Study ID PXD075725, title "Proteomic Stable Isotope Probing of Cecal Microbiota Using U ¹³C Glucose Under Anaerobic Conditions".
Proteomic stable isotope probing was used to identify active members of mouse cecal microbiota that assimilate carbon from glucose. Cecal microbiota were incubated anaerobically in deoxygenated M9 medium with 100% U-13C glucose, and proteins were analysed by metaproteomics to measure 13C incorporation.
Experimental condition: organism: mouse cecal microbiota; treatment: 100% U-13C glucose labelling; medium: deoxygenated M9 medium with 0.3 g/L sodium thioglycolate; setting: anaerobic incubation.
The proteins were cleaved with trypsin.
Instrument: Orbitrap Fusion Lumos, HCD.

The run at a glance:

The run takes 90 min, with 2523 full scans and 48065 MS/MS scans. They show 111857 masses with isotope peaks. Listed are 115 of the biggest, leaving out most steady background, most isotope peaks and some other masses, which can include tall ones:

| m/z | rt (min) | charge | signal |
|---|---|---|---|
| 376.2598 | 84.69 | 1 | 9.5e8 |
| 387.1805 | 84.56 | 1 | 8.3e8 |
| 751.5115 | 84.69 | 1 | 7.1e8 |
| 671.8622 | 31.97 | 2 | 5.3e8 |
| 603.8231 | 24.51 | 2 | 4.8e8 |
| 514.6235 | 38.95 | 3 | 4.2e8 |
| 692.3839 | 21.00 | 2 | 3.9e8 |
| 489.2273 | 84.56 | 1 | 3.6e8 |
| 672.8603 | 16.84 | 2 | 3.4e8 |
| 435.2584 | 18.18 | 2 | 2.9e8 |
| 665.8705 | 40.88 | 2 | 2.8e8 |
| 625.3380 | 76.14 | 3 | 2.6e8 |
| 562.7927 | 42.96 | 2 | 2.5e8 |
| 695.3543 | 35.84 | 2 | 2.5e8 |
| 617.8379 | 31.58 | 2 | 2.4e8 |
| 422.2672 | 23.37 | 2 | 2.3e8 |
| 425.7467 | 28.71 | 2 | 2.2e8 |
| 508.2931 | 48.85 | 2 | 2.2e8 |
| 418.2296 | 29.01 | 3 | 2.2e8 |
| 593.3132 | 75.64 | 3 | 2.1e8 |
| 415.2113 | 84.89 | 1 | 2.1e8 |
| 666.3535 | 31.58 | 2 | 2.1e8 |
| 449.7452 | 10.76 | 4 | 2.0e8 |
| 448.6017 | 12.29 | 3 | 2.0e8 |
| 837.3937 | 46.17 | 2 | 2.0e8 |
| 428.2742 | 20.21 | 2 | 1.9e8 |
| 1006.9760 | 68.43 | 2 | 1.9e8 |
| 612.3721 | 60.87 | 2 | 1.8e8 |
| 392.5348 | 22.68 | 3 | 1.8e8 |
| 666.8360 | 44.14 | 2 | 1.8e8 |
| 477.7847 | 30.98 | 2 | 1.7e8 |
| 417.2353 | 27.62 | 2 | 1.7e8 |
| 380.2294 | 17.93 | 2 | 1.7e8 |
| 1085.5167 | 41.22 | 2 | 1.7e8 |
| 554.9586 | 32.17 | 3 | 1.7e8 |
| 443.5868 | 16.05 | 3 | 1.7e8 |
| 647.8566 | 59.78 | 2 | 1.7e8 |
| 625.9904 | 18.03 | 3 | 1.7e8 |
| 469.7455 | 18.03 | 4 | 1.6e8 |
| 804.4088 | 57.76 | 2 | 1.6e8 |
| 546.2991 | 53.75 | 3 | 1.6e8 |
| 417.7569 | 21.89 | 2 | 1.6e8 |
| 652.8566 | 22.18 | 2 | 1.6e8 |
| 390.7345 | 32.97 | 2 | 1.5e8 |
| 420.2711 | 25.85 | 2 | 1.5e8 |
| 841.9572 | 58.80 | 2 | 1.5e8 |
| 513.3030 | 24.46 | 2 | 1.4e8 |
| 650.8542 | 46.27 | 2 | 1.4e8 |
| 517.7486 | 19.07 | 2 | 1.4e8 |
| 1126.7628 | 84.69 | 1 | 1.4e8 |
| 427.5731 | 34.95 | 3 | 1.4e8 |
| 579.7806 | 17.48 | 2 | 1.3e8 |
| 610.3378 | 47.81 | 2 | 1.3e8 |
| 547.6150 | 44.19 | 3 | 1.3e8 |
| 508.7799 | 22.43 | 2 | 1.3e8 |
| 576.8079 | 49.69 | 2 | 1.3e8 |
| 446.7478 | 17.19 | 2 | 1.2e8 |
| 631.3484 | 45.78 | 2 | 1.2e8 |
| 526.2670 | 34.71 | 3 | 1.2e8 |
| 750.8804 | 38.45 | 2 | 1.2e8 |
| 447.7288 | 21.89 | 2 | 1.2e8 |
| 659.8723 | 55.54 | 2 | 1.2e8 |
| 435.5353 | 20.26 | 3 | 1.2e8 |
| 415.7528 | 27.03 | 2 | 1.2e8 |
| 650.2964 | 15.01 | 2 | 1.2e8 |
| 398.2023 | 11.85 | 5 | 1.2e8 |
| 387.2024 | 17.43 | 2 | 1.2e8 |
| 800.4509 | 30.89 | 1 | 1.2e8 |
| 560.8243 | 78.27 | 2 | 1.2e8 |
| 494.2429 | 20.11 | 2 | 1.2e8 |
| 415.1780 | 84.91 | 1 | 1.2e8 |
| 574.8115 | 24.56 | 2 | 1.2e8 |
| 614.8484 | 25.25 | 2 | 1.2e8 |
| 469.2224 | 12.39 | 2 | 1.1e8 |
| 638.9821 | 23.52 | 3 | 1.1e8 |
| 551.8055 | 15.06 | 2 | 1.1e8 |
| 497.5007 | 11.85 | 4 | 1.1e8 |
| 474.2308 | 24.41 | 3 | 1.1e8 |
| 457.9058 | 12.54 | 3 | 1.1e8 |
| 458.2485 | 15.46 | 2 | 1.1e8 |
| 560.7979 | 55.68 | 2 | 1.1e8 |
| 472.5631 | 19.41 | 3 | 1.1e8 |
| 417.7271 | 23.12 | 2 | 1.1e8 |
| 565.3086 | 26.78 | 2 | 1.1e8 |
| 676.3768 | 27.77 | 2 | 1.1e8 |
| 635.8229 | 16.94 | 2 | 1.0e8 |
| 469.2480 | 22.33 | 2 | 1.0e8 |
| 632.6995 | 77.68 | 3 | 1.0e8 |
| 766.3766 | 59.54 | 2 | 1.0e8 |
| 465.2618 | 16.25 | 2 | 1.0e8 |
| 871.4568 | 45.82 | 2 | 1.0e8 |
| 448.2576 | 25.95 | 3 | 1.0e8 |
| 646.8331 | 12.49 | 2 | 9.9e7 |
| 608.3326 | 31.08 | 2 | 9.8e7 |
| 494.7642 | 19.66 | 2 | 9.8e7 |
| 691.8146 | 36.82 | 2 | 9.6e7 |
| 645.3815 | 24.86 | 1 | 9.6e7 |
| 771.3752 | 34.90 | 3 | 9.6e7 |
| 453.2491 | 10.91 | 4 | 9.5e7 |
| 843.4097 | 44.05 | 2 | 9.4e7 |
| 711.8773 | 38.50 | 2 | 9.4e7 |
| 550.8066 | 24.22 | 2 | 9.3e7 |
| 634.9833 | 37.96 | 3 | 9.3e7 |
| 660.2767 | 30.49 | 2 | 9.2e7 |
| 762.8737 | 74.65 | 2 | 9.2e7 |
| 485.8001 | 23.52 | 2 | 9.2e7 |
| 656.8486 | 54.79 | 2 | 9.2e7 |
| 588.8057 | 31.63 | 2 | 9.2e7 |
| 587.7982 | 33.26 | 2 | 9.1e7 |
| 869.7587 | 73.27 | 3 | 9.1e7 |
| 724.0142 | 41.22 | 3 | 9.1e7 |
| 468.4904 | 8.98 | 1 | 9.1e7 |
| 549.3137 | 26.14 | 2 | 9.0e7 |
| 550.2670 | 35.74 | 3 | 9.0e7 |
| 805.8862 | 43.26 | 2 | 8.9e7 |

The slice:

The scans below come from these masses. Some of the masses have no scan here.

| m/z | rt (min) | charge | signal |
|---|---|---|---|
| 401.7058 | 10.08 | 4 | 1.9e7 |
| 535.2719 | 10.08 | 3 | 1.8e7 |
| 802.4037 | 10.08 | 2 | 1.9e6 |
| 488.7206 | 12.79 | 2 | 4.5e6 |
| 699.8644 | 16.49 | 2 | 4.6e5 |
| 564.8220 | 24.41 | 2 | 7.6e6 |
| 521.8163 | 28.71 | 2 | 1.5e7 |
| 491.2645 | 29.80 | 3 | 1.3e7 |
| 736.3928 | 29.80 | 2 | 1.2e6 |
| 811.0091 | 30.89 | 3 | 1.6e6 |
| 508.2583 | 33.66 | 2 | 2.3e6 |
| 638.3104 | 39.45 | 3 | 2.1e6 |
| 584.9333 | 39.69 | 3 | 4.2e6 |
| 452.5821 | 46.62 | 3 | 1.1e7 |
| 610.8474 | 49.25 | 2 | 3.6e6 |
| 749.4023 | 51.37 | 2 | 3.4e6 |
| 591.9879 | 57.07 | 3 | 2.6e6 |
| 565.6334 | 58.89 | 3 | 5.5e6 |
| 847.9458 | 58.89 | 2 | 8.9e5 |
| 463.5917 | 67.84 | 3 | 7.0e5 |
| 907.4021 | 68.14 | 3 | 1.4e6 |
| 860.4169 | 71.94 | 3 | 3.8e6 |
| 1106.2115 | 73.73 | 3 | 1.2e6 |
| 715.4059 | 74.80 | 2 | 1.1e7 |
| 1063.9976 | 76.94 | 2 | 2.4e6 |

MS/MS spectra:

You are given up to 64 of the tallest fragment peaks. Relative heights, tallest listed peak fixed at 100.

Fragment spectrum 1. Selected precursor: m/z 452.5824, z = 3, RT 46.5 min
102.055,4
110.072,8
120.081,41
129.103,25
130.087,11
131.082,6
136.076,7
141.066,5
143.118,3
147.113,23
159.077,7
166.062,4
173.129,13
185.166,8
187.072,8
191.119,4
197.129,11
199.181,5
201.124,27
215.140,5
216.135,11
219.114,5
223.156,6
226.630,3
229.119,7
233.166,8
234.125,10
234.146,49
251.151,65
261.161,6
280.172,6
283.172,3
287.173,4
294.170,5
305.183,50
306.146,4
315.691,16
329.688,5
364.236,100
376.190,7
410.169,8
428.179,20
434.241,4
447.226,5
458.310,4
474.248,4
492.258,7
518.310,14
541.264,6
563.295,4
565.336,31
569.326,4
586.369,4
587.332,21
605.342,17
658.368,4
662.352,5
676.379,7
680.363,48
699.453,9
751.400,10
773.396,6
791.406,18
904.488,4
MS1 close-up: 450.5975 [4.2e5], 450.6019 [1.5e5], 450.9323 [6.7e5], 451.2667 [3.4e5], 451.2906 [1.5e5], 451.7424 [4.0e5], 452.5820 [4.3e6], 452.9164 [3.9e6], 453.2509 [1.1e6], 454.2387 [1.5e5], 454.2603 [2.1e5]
Explained peaks: y1 +K 147.113, y2 +S 234.146, y3 +A 305.183, y4^2 +F 226.630, y5 +L 565.336, y5^2 283.172, y6 +D 680.363, y7 +A 751.400, b2 +LH 251.151, b3 +I 364.236, b5 +PG 518.310, b6 +S 605.342, b7 +A 676.379, b8 +D 791.406, b9 +L 904.488, y1-H2O 129.103, y1-NH3 130.087, y2-H2O 216.135, y3-H2O 287.173, y4-H2O 434.241, y6-H2O 662.352, b6-H2O 587.332, b6-H2O^2 294.170, b7-H2O 658.368, b7-H2O^2 329.688, b8-H2O 773.396, a2 223.156, internal SA-CO 131.082, internal SA-H2O 141.066, internal SA 159.077, internal AD 187.072, internal FA-CO 191.119, internal DL-CO 201.124, internal FA 219.114, internal DL 229.119, internal LF-CO 233.166, internal LF 261.161, internal FAS 306.146, internal DLF 376.190, internal PGSAD 428.179, internal ADLF 447.226, internal PGSADL 541.264, H immonium 110.072, F immonium 120.081
Peptide: LHIPGSADLFASK
Match confidence: 99%

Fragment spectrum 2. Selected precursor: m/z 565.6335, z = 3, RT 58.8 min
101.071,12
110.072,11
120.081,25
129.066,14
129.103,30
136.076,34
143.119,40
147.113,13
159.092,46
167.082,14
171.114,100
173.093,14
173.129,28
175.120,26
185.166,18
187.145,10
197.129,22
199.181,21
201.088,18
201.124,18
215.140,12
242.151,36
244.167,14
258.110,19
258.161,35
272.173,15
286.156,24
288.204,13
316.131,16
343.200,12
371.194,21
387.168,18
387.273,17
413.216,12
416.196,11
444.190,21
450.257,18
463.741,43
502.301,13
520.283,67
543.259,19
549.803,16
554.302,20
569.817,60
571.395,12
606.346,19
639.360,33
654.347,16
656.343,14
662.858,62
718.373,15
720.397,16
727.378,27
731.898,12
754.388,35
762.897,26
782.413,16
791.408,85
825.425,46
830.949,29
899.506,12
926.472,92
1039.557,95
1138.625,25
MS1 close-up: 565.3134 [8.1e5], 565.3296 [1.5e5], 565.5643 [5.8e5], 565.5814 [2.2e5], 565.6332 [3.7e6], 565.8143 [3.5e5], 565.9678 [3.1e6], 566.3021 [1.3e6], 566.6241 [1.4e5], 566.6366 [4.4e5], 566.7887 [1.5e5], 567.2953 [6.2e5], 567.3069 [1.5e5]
Explained peaks: y1 +R 175.120, y2 +I 288.204, y3 +V 387.273, y4 +D 502.301, y5 +H 639.360, y6 +D 754.388, y7 +A 825.425, y7^2 413.216, y8 +T 926.472, y8^2 463.741, y9 +L 1039.557, y9^2 520.283, y10 +V 1138.625, y10^2 569.817, y11^2 +W 662.858, y12^2 +E 727.378, y13^2 +A 762.897, y14^2 +G 791.408, b2 +LG 171.114, b3 +A 242.151, b4 +E 371.194, b6 +WV 656.343, y11-NH3^2 654.347, y12-H2O^2 718.373, a2 143.119, a4 343.200, internal GA-CO 101.071, internal GA 129.066, internal TA 173.093, internal LT-CO 187.145, internal LT-H2O 197.129, internal AE 201.088, internal LT 215.140, internal GAE 258.110, internal WV-CO 258.161, internal WV 286.156, internal EW 316.131, internal AEW 387.168, internal GAEW 444.190, H immonium 110.072, W immonium 159.092
Peptide: LGAEWVLTADHDVIR
Match confidence: 99%

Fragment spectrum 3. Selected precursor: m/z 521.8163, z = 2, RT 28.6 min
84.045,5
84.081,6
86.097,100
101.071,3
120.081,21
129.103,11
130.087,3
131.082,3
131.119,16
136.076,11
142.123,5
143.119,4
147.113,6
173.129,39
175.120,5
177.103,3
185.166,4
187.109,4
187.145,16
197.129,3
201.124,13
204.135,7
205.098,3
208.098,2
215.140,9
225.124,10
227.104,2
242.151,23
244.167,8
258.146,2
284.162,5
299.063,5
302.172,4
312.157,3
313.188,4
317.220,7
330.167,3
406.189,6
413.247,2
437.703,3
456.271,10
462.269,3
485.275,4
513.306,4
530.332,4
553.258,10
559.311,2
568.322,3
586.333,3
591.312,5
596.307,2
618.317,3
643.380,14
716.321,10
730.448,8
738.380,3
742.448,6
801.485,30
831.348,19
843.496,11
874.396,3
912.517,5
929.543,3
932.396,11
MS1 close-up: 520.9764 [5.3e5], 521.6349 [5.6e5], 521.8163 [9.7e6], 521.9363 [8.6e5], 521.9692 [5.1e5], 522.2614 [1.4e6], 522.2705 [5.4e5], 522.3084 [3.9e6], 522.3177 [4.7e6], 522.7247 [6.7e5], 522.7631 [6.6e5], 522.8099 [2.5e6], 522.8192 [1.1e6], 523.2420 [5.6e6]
Explained peaks: y1 +K 147.113, y2 +G 204.135, y3 +I 317.220, y5 +NV 530.332, y7 +SI 730.448, y8 +A 801.485, y9 +Q 929.543, b2 +IQ 242.151, b3 +A 313.188, b5 +SI 513.306, y1-H2O 129.103, y1-NH3 130.087, y2-NH3 187.109, y9-NH3 912.517, y9-H2O^2 456.271, b2-NH3 225.124, Q-NH3 immonium 84.045, K-NH3 immonium 84.081, L/I immonium 86.097, Q immonium 101.071
Peptide: IQASINVIGK
Match confidence: 99%
Likely also present: SLTVSAQLPK (2+, m/z 522.31): b2 201.124, y2 244.167, b3 302.172, b6 559.311, y6 643.380, y7 742.448, y8 843.496

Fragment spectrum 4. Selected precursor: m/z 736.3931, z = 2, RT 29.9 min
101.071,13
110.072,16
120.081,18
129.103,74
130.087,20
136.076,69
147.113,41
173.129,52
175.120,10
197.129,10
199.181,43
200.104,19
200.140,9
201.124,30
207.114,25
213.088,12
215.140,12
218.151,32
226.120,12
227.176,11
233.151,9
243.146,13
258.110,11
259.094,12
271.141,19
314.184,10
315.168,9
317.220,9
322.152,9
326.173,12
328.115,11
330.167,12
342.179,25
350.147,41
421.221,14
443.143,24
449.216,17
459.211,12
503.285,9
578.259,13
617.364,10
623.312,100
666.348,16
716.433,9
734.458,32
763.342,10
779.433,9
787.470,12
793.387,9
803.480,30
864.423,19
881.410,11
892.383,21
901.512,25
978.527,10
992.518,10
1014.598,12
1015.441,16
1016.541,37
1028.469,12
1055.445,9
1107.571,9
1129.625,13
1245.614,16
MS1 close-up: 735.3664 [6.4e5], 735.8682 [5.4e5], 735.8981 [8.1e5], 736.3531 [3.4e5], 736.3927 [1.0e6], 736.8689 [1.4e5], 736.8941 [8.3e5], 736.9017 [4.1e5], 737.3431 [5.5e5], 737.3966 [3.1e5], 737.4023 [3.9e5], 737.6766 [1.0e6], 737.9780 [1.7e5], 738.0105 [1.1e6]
Explained peaks: y1 +K 147.113, y2 +A 218.151, y3 +V 317.220, y7 803.480, y11 1245.614, y11^2 623.312, b2 +LL 227.176, y1-H2O 129.103, y1-NH3 130.087, y2-H2O 200.140, y2-NH3 201.124, a2 199.181, internal LPD 326.173, internal PDD 328.115, internal PDDD 443.143, F immonium 120.081
Peptide: LLPDDDPNKFVAK
Match confidence: 90%

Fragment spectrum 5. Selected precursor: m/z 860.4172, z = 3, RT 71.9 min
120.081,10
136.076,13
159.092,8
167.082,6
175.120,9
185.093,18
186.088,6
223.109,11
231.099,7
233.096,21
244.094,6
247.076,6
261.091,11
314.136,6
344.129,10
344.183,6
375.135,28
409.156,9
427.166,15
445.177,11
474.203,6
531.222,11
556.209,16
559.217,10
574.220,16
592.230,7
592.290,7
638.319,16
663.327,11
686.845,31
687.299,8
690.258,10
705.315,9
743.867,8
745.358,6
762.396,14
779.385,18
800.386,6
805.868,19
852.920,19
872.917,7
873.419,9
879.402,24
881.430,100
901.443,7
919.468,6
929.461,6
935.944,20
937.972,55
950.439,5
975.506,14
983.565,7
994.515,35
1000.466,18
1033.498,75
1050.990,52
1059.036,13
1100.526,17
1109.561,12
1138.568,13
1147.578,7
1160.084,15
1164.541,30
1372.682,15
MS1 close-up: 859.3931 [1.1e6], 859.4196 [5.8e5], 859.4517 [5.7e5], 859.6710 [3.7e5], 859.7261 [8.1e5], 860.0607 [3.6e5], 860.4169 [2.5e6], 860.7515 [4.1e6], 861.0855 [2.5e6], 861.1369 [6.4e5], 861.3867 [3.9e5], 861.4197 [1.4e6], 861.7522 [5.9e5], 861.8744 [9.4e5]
Explained peaks: y1 +R 175.120, y5 592.290, y6 +A 663.327, y7 +V 762.396, y9 +NV 975.506, y10 +Y 1138.568, y11^2 +H 638.319, y12 +P 1372.682, y12^2 686.845, y13^2 +N 743.867, y14^2 +A 779.385, y15^2 +F 852.920, y16^2 +G 881.430, y17^2 +L 937.972, y18^2 +L 994.515, y19^2 +E 1059.036, y20^2 +T 1109.561, y21^2 +T 1160.084, b2 +EM 261.091, b5 +TTE 592.230, b6 +L 705.315, y16-NH3^2 872.917, y17-NH3^2 929.461, b3-H2O 344.129, b4-H2O 445.177, b5-H2O 574.220, b6-H2O 687.299, b7-H2O 800.386, a2 233.096, internal AN 186.088, internal TE 231.099, internal TEL 344.183, F immonium 120.081, Y immonium 136.076, y16-NH3^2+i 873.419
Peptide: EMTTELLGFANPHYNVVAAQMSR
Match confidence: 99%

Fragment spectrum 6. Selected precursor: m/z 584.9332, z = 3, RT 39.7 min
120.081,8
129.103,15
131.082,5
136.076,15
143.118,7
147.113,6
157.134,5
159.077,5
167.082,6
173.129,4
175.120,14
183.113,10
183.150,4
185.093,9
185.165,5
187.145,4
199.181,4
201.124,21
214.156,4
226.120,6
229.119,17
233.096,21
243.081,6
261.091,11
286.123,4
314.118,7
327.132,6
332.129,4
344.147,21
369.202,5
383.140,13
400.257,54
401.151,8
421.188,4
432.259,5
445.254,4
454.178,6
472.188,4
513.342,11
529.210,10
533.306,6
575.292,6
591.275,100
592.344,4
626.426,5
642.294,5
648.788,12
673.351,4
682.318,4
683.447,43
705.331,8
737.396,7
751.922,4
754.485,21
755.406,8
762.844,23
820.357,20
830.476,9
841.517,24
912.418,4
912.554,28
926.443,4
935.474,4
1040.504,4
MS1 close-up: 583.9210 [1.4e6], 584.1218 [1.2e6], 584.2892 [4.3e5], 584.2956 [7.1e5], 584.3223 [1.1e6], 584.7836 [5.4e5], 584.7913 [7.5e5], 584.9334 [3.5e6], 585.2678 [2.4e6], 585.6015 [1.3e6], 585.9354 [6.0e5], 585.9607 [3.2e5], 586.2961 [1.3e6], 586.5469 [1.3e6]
Explained peaks: y1 +R 175.120, y3 +MD 421.188, y10^2 591.275, y11^2 +D 648.788, y12^2 +L 705.331, y13^2 +D 762.844, y14^2 +D 820.357, b2 +LD 229.119, b3 +D 344.147, a2 201.124, Y immonium 136.076
Peptide: LDDLDPGTAYRDMDR
Match confidence: 99%

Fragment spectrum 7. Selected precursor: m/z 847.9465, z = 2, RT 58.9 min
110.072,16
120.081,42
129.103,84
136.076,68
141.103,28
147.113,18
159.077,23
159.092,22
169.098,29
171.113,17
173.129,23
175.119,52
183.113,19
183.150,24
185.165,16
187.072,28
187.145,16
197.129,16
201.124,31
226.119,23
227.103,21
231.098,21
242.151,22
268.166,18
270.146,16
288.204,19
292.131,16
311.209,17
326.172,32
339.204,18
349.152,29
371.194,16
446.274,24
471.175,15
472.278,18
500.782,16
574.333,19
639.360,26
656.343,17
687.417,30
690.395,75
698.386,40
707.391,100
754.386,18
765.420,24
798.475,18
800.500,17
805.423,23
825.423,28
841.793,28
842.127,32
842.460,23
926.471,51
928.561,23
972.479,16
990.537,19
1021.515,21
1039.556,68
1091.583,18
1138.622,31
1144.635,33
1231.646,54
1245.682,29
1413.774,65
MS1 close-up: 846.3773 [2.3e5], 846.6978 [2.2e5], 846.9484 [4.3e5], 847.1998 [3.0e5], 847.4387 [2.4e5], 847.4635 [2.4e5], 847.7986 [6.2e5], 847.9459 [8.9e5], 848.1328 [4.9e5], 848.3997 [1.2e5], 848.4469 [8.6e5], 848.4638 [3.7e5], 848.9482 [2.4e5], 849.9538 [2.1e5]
The same neutral mass as scan 2, in a different charge state and at about the same time. Shared peaks include scan 2's y1, y2, y5, y6, y7, y8, y9 and y10.
Explained peaks: y1 +R 175.119, y2 +I 288.204, y5 +HDV 639.360, y6 +D 754.386, y7 +A 825.423, y8 +T 926.471, y9 +L 1039.556, y10 +V 1138.622, b2 +LG 171.113, b3 +A 242.151, b4 +E 371.194, b6 +WV 656.343, H immonium 110.072, W immonium 159.092
Peptide: LGAEWVLTADHDVIR
Match confidence: 99%

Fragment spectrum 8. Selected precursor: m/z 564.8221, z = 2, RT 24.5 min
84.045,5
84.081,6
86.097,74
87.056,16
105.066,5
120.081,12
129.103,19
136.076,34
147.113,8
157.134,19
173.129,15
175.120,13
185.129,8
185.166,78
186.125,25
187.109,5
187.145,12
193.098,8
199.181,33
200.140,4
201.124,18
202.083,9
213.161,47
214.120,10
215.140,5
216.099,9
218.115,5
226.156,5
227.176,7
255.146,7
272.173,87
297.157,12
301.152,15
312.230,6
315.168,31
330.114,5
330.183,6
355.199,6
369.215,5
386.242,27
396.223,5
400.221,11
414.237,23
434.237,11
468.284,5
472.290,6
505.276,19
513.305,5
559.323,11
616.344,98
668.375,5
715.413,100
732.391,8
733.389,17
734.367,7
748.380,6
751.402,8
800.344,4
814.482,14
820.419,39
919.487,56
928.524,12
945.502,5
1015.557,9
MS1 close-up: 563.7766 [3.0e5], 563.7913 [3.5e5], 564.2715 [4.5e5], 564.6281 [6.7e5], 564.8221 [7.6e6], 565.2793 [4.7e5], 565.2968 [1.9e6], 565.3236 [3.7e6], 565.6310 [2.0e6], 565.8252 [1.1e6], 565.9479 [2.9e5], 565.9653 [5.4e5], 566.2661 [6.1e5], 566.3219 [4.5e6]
Explained peaks: y1 +R 175.120, y2 +P 272.173, y4 +SI 472.290, y5 +S 559.323, y6 +G 616.344, y7 +V 715.413, y8 +V 814.482, y9 +N 928.524, y10 +S 1015.557, b2 +IS 201.124, b3 +N 315.168, b4 +V 414.237, b5 +V 513.305, y2-NH3 255.146, b3-H2O 297.157, b4-H2O 396.223, a2 173.129, a4 386.242, internal NV-CO 186.125, internal SN 202.083, internal NV 214.120, internal SNV 301.152, internal SNVV 400.221, L/I immonium 86.097, N immonium 87.056
Peptide: ISNVVGSSIPR
Match confidence: 99%

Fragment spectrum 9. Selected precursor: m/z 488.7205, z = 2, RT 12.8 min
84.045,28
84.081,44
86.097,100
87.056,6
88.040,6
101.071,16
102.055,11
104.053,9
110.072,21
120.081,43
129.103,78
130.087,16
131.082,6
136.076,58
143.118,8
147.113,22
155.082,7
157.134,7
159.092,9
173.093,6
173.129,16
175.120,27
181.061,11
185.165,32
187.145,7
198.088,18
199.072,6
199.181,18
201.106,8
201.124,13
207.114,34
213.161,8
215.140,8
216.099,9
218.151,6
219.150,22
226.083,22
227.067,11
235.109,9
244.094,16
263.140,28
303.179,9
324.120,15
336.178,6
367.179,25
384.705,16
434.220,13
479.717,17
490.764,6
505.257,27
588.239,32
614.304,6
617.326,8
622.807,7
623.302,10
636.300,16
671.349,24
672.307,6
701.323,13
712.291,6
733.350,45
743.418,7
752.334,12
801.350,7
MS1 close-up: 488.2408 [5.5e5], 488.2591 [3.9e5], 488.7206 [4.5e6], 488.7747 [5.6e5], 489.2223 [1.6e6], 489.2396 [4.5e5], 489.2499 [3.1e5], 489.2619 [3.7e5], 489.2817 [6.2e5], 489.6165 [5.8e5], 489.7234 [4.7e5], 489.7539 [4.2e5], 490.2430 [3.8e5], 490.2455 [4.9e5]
Explained peaks: y1 +R 175.120, y2 +Q 303.179, y3 +M 434.220, y4 +A 505.257, y5 +M 636.300, y6 +P 733.350, y6^2 367.179, b2 +QD 244.094, b2-H2O 226.083, b2-NH3 227.067, b3-NH3 324.120, a1 101.071, a2 216.099, p-H2O^2 479.717, Q-NH3 immonium 84.045, D immonium 88.040, M immonium 104.053
Peptide: QDPMAMQR
Match confidence: 99%

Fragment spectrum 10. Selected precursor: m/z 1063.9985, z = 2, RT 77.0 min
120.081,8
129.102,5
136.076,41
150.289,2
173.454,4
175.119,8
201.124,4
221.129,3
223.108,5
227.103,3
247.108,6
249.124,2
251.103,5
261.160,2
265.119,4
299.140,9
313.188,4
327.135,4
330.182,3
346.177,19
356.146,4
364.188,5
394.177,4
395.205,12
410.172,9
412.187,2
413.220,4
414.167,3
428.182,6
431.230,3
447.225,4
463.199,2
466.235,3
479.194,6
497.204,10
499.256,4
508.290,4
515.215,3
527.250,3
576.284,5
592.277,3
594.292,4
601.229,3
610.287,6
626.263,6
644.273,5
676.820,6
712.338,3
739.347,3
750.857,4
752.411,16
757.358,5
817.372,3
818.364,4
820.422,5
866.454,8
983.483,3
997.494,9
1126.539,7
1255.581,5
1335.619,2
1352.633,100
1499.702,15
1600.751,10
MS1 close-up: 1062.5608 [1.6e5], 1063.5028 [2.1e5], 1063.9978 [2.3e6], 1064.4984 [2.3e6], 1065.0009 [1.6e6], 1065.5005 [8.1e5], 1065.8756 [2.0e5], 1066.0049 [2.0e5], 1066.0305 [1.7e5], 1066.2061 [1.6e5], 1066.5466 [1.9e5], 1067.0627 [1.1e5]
Explained peaks: y1 +R 175.119, y3 +GY 395.205, y4 +L 508.290, y6 +PF 752.411, y7 +N 866.454, y8 +M 997.494, y8^2 499.256, y9 +E 1126.539, y10 +E 1255.581, y11 +P 1352.633, y11^2 676.820, y12 +F 1499.702, y13 +T 1600.751, b2 +LS 201.124, b3 +Y 364.188, b4 +Y 527.250, b3-H2O 346.177, b5-H2O 610.287, b6-H2O 757.358, internal TF-CO 221.129, internal SY-CO 223.108, internal PE 227.103, internal YT-H2O 247.108, internal TF 249.124, internal SY 251.103, internal FL 261.160, internal YT 265.119, internal YY-CO 299.140, internal YY 327.135, internal PEE 356.146, internal YTF-H2O 394.177, internal YYT-H2O 410.172, internal YTF 412.187, internal SYY 414.167, internal YYT 428.182, internal SYYT 515.215, internal PEEMN 601.229, F immonium 120.081, Y immonium 136.076
Peptide: LSYYTFPEEMNPFLGYR
Match confidence: 99%

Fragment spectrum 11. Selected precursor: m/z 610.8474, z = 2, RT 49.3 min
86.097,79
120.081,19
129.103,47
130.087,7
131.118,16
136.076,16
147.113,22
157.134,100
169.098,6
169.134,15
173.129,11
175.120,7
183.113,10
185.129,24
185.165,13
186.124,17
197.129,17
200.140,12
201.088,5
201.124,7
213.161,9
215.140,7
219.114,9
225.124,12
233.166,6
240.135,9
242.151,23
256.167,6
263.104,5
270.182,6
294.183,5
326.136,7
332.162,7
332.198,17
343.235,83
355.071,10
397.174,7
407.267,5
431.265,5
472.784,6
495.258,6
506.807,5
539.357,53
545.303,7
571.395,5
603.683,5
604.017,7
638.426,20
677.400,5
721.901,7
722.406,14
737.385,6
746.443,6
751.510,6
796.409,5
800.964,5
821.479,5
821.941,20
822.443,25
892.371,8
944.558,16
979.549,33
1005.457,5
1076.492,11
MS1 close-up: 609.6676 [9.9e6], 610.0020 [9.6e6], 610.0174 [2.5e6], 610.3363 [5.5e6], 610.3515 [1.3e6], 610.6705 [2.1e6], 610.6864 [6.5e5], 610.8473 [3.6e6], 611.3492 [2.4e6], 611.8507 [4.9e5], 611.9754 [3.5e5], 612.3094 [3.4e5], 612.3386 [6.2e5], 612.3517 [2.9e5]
Explained peaks: y1 +K 147.113, y2 +F 294.183, y3 +L 407.267, y6 +ESV 722.406, y7 +V 821.479, y9 +GT 979.549, b2 +LQ 242.151, y1-H2O 129.103, y1-NH3 130.087, y10-H2O^2 545.303, b2-NH3 225.124, L/I immonium 86.097, F immonium 120.081
Peptide: LQGTVESVLFK
Match confidence: 99%
Likely also present: AIAEGKFDDEIVPVPVK (3+, m/z 609.67): b2 185.129, b3 256.167, y3 343.235, y5 539.357, y6 638.426, y7 751.510, b10 1076.492

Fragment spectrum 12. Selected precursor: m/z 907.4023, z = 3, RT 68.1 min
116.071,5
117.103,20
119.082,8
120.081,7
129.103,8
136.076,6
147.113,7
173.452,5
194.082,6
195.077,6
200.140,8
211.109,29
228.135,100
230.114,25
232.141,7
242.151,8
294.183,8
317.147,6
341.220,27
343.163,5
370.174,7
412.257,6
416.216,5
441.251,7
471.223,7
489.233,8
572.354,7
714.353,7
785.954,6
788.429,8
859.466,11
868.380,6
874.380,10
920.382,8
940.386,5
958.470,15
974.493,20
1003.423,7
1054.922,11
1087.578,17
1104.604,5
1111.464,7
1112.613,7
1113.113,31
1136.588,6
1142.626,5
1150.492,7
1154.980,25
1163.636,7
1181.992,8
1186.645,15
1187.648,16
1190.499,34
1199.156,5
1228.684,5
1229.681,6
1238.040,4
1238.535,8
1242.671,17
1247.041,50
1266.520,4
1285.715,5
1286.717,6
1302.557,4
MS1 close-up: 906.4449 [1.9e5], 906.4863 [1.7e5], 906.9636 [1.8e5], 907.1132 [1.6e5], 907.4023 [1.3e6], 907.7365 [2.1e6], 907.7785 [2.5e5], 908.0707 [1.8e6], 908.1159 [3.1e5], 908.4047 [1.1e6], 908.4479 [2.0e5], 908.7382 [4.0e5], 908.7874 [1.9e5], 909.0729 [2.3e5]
Explained peaks: y1 +K 147.113, y2 +F 294.183, y3 +F 441.251, y6 +GSE 714.353, y7 +C(+57.02) 874.380, y8 +E 1003.423, y9 +F 1150.492, y15^2 940.386, y17^2 +ND 1054.922, y18^2 +L 1111.464, y19^2 +S 1154.980, y20^2 +A 1190.499, y21^2 +L 1247.041, b2 +VQ 228.135, b3 +L 341.220, b4 +A 412.257, y1-H2O 129.103, y20-NH3^2 1181.992, y21-H2O^2 1238.040, y21-NH3^2 1238.535, y22-NH3^2 1302.557, b2-NH3 211.109, a2 200.140, internal QL 242.151, internal LND 343.163, F immonium 120.081, Y immonium 136.076
Peptide: VQLASLNDGHYEQDFEC(+57.02)GSEFFK
Match confidence: 99%

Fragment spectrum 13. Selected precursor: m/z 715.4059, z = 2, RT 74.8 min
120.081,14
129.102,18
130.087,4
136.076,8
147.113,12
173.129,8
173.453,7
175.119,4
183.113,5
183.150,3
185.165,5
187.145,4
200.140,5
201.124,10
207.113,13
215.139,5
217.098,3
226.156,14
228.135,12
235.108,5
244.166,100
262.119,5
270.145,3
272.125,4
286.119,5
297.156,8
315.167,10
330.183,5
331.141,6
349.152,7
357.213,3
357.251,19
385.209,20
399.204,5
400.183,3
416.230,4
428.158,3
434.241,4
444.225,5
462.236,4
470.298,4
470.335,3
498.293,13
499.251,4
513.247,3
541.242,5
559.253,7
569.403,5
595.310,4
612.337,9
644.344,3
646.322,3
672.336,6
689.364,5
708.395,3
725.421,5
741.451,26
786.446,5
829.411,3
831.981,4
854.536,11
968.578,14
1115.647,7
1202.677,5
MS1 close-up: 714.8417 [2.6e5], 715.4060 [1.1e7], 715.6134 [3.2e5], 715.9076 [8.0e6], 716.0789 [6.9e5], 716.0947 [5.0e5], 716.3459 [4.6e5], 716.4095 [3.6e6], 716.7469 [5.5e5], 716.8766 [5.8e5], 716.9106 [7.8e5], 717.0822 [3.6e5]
Explained peaks: y1 +K 147.113, y2 +P 244.166, y3 +I 357.251, y4 +I 470.335, y5 +V 569.403, y7 +GD 741.451, y8 +L 854.536, y9 +N 968.578, y10 +F 1115.647, y11 +S 1202.677, b3 +GGL 228.135, b4 +S 315.167, b5 +F 462.236, b7 +NL 689.364, y1-H2O 129.102, y1-NH3 130.087, y2-H2O 226.156, b4-H2O 297.156, b5-H2O 444.225, b6-NH3 559.253, b7-NH3 672.336, a3 200.140, a5 434.241, internal LS-CO 173.129, internal LS-H2O 183.113, internal LS 201.124, internal SF-CO 207.113, internal SF-H2O 217.098, internal SF 235.108, internal FN 262.119, internal GDV 272.125, internal SFN-H2O 331.141, internal SFN 349.152, internal LGDV 385.209, internal NLGD 400.183, F immonium 120.081
Peptide: GGLSFNLGDVIIPK
Match confidence: 99%

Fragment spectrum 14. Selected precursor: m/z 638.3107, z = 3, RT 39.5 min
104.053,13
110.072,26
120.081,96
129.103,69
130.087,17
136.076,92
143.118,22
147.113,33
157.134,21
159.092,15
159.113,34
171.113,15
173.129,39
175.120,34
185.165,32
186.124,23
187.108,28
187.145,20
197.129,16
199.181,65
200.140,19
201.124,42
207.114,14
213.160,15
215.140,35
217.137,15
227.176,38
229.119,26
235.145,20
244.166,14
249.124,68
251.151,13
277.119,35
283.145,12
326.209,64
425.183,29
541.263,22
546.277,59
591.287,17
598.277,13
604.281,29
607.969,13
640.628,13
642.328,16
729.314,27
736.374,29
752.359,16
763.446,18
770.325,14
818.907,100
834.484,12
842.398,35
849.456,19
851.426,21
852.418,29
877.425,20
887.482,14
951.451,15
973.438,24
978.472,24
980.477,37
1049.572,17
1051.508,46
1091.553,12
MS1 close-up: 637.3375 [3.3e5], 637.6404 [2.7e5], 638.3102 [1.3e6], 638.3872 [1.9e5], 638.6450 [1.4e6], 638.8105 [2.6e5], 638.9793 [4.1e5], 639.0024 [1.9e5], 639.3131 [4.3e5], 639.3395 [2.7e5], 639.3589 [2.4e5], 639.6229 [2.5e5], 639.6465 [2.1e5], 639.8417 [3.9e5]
Explained peaks: y1 +K 147.113, y5 541.263, y15^2 818.907, y15^3 546.277, b2 +FE 277.119, y1-H2O 129.103, y1-NH3 130.087, y2-H2O 186.124, y2-NH3 187.108, y7-NH3 736.374, a2 249.124, F immonium 120.081, Y immonium 136.076
Peptide: FEPGDEKEVELVSYSGK
Match confidence: 60%
Next best: anything else (40%)

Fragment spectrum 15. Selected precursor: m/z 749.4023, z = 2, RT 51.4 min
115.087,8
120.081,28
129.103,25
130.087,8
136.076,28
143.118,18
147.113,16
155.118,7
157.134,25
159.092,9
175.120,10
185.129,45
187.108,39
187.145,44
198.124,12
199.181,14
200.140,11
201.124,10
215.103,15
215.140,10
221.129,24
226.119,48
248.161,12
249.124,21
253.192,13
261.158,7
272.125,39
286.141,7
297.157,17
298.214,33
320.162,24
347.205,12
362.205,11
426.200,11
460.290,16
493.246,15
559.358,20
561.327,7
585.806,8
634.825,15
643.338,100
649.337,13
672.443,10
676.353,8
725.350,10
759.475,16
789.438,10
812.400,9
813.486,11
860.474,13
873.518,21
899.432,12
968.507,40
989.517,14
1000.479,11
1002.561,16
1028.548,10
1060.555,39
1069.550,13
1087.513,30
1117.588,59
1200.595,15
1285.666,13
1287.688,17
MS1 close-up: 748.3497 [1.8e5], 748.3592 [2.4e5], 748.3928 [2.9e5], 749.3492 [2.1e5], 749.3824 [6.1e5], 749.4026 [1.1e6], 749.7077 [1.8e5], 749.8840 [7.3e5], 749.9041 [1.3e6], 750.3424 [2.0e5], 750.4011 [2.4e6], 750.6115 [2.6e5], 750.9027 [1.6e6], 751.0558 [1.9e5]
Explained peaks: y1 +K 147.113, y2 +N 261.158, y3 +T 362.205, y4 +M 493.246, y6 +GV 649.337, y7 +Y 812.400, y8 +S 899.432, y9 +T 1000.479, y10 +S 1087.513, y11 +L 1200.595, b2 +IA 185.129, b3 +I 298.214, y1-H2O 129.103, y1-NH3 130.087, a2 157.134, internal YGV 320.162, Y immonium 136.076
Peptide: IAILSTSYGVMTNK
Match confidence: 99%

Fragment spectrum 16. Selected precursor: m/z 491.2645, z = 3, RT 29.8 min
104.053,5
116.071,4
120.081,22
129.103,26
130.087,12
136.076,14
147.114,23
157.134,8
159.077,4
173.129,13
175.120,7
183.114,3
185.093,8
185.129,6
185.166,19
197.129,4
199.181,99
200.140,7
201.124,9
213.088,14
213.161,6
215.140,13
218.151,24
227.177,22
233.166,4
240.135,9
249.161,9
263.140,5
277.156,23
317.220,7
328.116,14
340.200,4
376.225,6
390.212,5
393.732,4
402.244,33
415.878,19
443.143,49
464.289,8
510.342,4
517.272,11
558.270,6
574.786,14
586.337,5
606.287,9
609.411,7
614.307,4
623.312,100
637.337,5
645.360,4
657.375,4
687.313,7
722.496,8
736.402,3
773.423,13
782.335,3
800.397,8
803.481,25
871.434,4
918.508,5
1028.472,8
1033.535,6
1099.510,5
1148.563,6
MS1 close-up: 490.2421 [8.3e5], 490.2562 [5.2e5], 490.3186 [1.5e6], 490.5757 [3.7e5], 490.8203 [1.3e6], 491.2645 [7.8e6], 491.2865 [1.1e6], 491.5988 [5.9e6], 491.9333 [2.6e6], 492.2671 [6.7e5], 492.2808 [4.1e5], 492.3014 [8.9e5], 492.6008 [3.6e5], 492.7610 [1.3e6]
Same neutral mass as scan 4, in a different charge state and at about the same time. Shared peaks include that scan's b2, y1, y2, y3, y7 and y11^2.
Explained peaks: y1 +K 147.114, y2 +A 218.151, y3 +V 317.220, y4 +F 464.289, y7 +PNK 803.481, y7^2 402.244, y8 +D 918.508, y9 +D 1033.535, y9^2 517.272, y10 +D 1148.563, y10^2 574.786, y11^2 +P 623.312, y11^3 415.878, b2 +LL 227.177, y1-H2O 129.103, y1-NH3 130.087, y2-H2O 200.140, y2-NH3 201.124, y7-NH3^2 393.732, y11-H2O^2 614.307, a2 199.181, p^2 736.402, internal PD-CO 185.093, internal PD 213.088, internal PDD 328.116, internal PNK 340.200, internal NKF 390.212, internal PDDD 443.143, internal PNKFV 586.337, internal PNKFVA 657.375, F immonium 120.081
Peptide: LLPDDDPNKFVAK
Match confidence: 99%

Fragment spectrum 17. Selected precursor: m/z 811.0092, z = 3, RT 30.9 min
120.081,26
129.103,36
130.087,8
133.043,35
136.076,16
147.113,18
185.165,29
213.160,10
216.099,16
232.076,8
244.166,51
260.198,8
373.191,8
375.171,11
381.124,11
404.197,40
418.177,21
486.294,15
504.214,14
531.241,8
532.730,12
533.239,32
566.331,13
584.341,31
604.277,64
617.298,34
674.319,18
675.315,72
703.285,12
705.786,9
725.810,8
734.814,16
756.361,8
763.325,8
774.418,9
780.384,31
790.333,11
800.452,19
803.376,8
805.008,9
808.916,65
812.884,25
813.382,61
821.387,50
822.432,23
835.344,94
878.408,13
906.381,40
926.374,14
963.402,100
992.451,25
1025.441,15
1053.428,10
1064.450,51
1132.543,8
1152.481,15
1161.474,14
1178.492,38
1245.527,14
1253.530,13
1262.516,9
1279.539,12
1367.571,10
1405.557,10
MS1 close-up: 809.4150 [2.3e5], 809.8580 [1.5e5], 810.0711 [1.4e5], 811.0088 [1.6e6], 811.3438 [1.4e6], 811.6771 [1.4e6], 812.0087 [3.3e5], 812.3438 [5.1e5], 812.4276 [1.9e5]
Explained peaks: y1 +K 147.113, y2 +P 244.166, y3 +C(+57.02) 404.197, y4 +E 533.239, y5 +A 604.277, y6 +A 675.315, y7 +C(+57.02) 835.344, y7^2 418.177, y8 +A 906.381, y9 +G 963.402, y10 +T 1064.450, y10^2 532.730, y11 +N 1178.492, y12 +T 1279.539, b3 +KMD 375.171, b4 +E 504.214, b5 +L 617.298, b6 +G 674.319, b7 +F 821.387, b8 +G 878.408, b9 +N 992.451, b10 +C(+57.02) 1152.481, b11 +T 1253.530, b12 +N 1367.571, b13^2 +T 734.814, b14^2 +G 763.325, y1-H2O 129.103, y1-NH3 130.087, y11-NH3 1161.474, y12-NH3 1262.516, b7-H2O 803.376, b13-H2O^2 725.810, b15-NH3^2 790.333, p-H2O^3 805.008, internal TN 216.099, internal AC(+57.02) 232.076, F immonium 120.081, C(cam) immonium 133.043
Peptide: KMDELGFGNC(+57.02)TNTGAC(+57.02)AAEC(+57.02)PK
Match confidence: 99%

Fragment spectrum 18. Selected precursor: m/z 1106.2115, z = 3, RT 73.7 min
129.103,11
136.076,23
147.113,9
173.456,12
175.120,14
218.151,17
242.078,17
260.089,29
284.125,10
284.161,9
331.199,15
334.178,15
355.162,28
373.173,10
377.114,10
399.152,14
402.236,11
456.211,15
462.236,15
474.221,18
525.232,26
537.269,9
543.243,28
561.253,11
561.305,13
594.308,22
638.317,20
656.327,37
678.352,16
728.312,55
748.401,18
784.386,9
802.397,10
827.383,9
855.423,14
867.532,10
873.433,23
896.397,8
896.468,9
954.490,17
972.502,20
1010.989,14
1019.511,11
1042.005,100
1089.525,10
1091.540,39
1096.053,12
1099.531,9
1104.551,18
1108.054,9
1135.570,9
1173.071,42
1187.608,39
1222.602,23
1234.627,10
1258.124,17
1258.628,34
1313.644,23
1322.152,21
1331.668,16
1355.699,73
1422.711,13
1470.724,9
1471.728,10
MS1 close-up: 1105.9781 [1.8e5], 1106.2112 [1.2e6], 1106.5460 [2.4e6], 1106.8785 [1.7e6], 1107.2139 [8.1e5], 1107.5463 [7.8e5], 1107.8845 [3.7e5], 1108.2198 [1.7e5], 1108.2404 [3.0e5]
Explained peaks: y1 +K 147.113, y2 +A 218.151, y9 1019.511, y11 +PA 1187.608, y11^2 594.308, y13 +PA 1355.699, y13^2 678.352, y14 +D 1470.724, y20^2 1042.005, y21^2 +V 1091.540, y22^2 +Y 1173.071, y23^2 +V 1222.602, y24^2 +A 1258.124, y25^2 +Q 1322.152, b3 +DGS 260.089, b4 +I 373.173, b5 +T 474.221, b6 +S 561.253, b8 +IQ 802.397, b9 +A 873.433, b10 +V 972.502, b11 +Y 1135.570, b12 +V 1234.627, y1-H2O 129.103, y10-NH3^2 537.269, y25-NH3^2 1313.644, b3-H2O 242.078, b4-H2O 355.162, b5-H2O 456.211, b6-H2O 543.243, b7-H2O 656.327, b8-H2O 784.386, b9-H2O 855.423, b10-H2O 954.490, internal PAD 284.125, internal AVY 334.178, internal PADD 399.152, internal QAVY 462.236, Y immonium 136.076, y24^2+i 1258.628, y14+i 1471.728
Peptide: DGSITSIQAVYVPADDLTDPAPATTFSHLDAK
Match confidence: 99%

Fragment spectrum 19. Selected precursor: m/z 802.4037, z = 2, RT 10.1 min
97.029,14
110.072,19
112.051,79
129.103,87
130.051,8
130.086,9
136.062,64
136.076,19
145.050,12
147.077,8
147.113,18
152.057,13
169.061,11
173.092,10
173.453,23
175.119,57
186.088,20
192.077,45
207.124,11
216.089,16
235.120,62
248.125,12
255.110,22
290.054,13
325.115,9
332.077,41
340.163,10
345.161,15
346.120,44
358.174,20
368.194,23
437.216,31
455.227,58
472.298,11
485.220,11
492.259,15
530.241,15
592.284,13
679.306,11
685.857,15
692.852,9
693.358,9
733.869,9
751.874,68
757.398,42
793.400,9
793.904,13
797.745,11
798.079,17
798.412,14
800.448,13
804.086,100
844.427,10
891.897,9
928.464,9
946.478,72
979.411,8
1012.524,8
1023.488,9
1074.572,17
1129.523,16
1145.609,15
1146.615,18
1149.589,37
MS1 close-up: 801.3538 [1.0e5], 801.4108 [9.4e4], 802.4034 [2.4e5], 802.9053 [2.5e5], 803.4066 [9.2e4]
Explained peaks: y3 +HTT 358.174, y4 +P 455.227, y5 +H 592.284, y9 946.478, y10 +K 1074.572, y11 +A 1145.609, b2 +GQ 186.088, b3 +C(+57.02) 346.120, b5 +LA 530.241, b10 1012.524, b11 +H 1149.589, y3-H2O 340.163, y4-H2O 437.216, y9-H2O 928.464, b2-NH3 169.061, b14-H2O^2 733.869, p-H2O^2 793.400, internal C(+57.02)LA 345.161, internal PASVH 492.259, H immonium 110.072, p-H2O^2+i 793.904, y11+i 1146.615
Peptide: GQC(+57.02)LAKPASVHPHTT
Match confidence: 99%

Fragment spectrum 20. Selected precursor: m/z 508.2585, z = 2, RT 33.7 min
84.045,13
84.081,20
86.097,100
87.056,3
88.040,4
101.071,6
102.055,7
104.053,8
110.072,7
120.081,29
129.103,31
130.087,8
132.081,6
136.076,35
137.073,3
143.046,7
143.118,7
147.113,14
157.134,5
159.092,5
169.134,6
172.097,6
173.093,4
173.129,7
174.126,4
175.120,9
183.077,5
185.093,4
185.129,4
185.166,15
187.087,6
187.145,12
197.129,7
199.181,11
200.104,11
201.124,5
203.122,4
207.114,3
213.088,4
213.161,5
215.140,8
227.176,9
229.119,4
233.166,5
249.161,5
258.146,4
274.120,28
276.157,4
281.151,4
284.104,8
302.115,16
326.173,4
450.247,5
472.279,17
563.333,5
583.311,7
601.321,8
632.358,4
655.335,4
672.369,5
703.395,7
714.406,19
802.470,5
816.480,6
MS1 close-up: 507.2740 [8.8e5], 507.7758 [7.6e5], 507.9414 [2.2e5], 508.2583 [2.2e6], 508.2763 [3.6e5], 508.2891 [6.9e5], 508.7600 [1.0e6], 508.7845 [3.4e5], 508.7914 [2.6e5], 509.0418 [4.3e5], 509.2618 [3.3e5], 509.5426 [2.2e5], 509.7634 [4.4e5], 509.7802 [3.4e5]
Explained peaks: y1 +K 147.113, y2 +E 276.157, y4 +PV 472.279, y5 +E 601.321, y6 +I 714.406, b2 +DW 302.115, y1-H2O 129.103, y1-NH3 130.087, y2-H2O 258.146, y5-H2O 583.311, b2-H2O 284.104, a1 88.040, a2 274.120, internal EPV 326.173, E-H2O immonium 84.045, K-NH3 immonium 84.081, L/I immonium 86.097, E immonium 102.055, W immonium 159.092
Peptide: DWIEPVEK
Match confidence: 90%

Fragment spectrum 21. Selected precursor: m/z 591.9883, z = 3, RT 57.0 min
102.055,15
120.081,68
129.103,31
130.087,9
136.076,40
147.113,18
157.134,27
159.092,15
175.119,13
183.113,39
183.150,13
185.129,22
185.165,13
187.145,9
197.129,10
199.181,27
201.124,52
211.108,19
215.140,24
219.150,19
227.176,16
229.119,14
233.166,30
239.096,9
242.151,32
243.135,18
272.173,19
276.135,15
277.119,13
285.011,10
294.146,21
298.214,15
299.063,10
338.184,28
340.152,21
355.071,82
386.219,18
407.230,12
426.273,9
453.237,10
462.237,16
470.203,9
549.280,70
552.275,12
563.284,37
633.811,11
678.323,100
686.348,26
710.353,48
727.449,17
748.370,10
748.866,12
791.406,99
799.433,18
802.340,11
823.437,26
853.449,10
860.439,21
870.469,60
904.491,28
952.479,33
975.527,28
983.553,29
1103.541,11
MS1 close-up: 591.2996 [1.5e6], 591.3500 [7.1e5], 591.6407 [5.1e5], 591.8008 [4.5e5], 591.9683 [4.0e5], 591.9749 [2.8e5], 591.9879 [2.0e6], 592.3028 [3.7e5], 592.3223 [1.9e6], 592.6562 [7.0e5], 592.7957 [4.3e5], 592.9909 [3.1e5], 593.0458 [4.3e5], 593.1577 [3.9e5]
Explained peaks: y1 +K 147.113, y8 791.406, y9 +L 904.491, y10 +A 975.527, b2 +TL 215.140, b8 799.433, b9 +A 870.469, b10 +L 983.553, y1-H2O 129.103, y1-NH3 130.087, b2-H2O 197.129, b9-NH3 853.449, a2 187.145, E immonium 102.055
Peptide: TLVGNADKALKAMGGAEK
Match confidence: 90%
Likely also present: EVELFTWEK (2+, m/z 590.80): b2 229.119, y3 462.237, y4 563.284, y5 710.353, y6 823.437, y7 952.479

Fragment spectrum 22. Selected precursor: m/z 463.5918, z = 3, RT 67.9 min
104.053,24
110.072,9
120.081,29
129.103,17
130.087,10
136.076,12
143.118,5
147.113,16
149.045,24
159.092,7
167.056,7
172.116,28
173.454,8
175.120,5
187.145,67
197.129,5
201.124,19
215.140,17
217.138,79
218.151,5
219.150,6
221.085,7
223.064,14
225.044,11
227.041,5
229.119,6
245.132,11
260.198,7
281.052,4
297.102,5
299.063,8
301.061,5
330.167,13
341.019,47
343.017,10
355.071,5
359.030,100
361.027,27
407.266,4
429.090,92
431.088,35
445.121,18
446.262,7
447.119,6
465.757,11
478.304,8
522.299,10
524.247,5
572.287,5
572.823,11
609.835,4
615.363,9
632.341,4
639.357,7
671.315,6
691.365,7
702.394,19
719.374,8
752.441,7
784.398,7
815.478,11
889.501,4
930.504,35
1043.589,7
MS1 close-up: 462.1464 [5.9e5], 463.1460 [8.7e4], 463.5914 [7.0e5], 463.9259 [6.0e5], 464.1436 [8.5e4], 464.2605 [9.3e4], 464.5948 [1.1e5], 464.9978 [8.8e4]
Explained peaks: y1 +K 147.113, y2 +L 260.198, y3 +F 407.266, y4 +A 478.304, y5 +H 615.363, y6 +S 702.394, y7 +L 815.478, y8 +D 930.504, y8^2 465.757, y9 +L 1043.589, y9^2 522.299, y10^2 +T 572.823, b2 +ML 245.132, y1-H2O 129.103, y1-NH3 130.087, a2 217.138, internal TLD 330.167, M immonium 104.053, H immonium 110.072, F immonium 120.081
Peptide: MLTLDLSHAFLK
Match confidence: 99%

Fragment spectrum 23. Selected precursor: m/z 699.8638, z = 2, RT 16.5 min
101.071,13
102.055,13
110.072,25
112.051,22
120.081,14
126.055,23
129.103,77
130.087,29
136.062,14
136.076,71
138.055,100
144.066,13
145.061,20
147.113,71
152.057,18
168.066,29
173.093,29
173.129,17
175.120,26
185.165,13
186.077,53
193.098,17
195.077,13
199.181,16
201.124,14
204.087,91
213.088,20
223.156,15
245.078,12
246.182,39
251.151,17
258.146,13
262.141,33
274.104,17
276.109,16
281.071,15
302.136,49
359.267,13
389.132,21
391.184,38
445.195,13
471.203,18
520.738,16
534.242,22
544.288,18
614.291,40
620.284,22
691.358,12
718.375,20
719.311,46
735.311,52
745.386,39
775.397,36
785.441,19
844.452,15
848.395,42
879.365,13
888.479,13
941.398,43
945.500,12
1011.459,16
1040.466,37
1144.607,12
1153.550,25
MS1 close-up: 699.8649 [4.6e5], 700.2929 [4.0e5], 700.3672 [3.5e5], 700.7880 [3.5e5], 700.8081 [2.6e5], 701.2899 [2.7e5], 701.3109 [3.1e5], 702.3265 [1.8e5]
Explained peaks: y1 +K 147.113, y2 +V 246.182, y3 +L 359.267, y7 785.441, b6 614.291, b9 +PDD 941.398, b9^2 471.203, b10 +V 1040.466, b10^2 520.738, b11 +L 1153.550, y1-H2O 129.103, y1-NH3 130.087, p-NH3^2 691.358
Peptide: RPGSTDPDDVLVK
Match confidence: 90%

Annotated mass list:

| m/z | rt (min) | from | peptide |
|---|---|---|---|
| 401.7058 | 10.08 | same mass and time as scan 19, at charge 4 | GQC(+57.02)LAKPASVHPHTT |
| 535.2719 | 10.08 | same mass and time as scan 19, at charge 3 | GQC(+57.02)LAKPASVHPHTT |
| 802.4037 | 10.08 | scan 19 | GQC(+57.02)LAKPASVHPHTT |
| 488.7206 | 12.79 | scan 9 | QDPMAMQR |
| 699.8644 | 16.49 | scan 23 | RPGSTDPDDVLVK |
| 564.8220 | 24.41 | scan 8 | ISNVVGSSIPR |
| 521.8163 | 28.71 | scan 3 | IQASINVIGK |
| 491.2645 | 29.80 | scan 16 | LLPDDDPNKFVAK |
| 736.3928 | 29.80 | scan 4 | LLPDDDPNKFVAK |
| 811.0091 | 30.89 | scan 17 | KMDELGFGNC(+57.02)TNTGAC(+57.02)AAEC(+57.02)PK |
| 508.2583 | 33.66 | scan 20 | DWIEPVEK |
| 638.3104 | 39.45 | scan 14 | FEPGDEKEVELVSYSGK (uncertain) |
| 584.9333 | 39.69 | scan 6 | LDDLDPGTAYRDMDR |
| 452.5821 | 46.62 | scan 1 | LHIPGSADLFASK |
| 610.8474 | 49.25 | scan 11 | LQGTVESVLFK |
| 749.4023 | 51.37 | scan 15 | IAILSTSYGVMTNK |
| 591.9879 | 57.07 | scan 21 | TLVGNADKALKAMGGAEK |
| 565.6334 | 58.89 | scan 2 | LGAEWVLTADHDVIR |
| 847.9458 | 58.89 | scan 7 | LGAEWVLTADHDVIR |
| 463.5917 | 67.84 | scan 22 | MLTLDLSHAFLK |
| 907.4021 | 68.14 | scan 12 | VQLASLNDGHYEQDFEC(+57.02)GSEFFK |
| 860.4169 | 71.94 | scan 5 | EMTTELLGFANPHYNVVAAQMSR |
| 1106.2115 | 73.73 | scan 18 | DGSITSIQAVYVPADDLTDPAPATTFSHLDAK |
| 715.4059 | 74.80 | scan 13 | GGLSFNLGDVIIPK |
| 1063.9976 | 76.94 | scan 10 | LSYYTFPEEMNPFLGYR |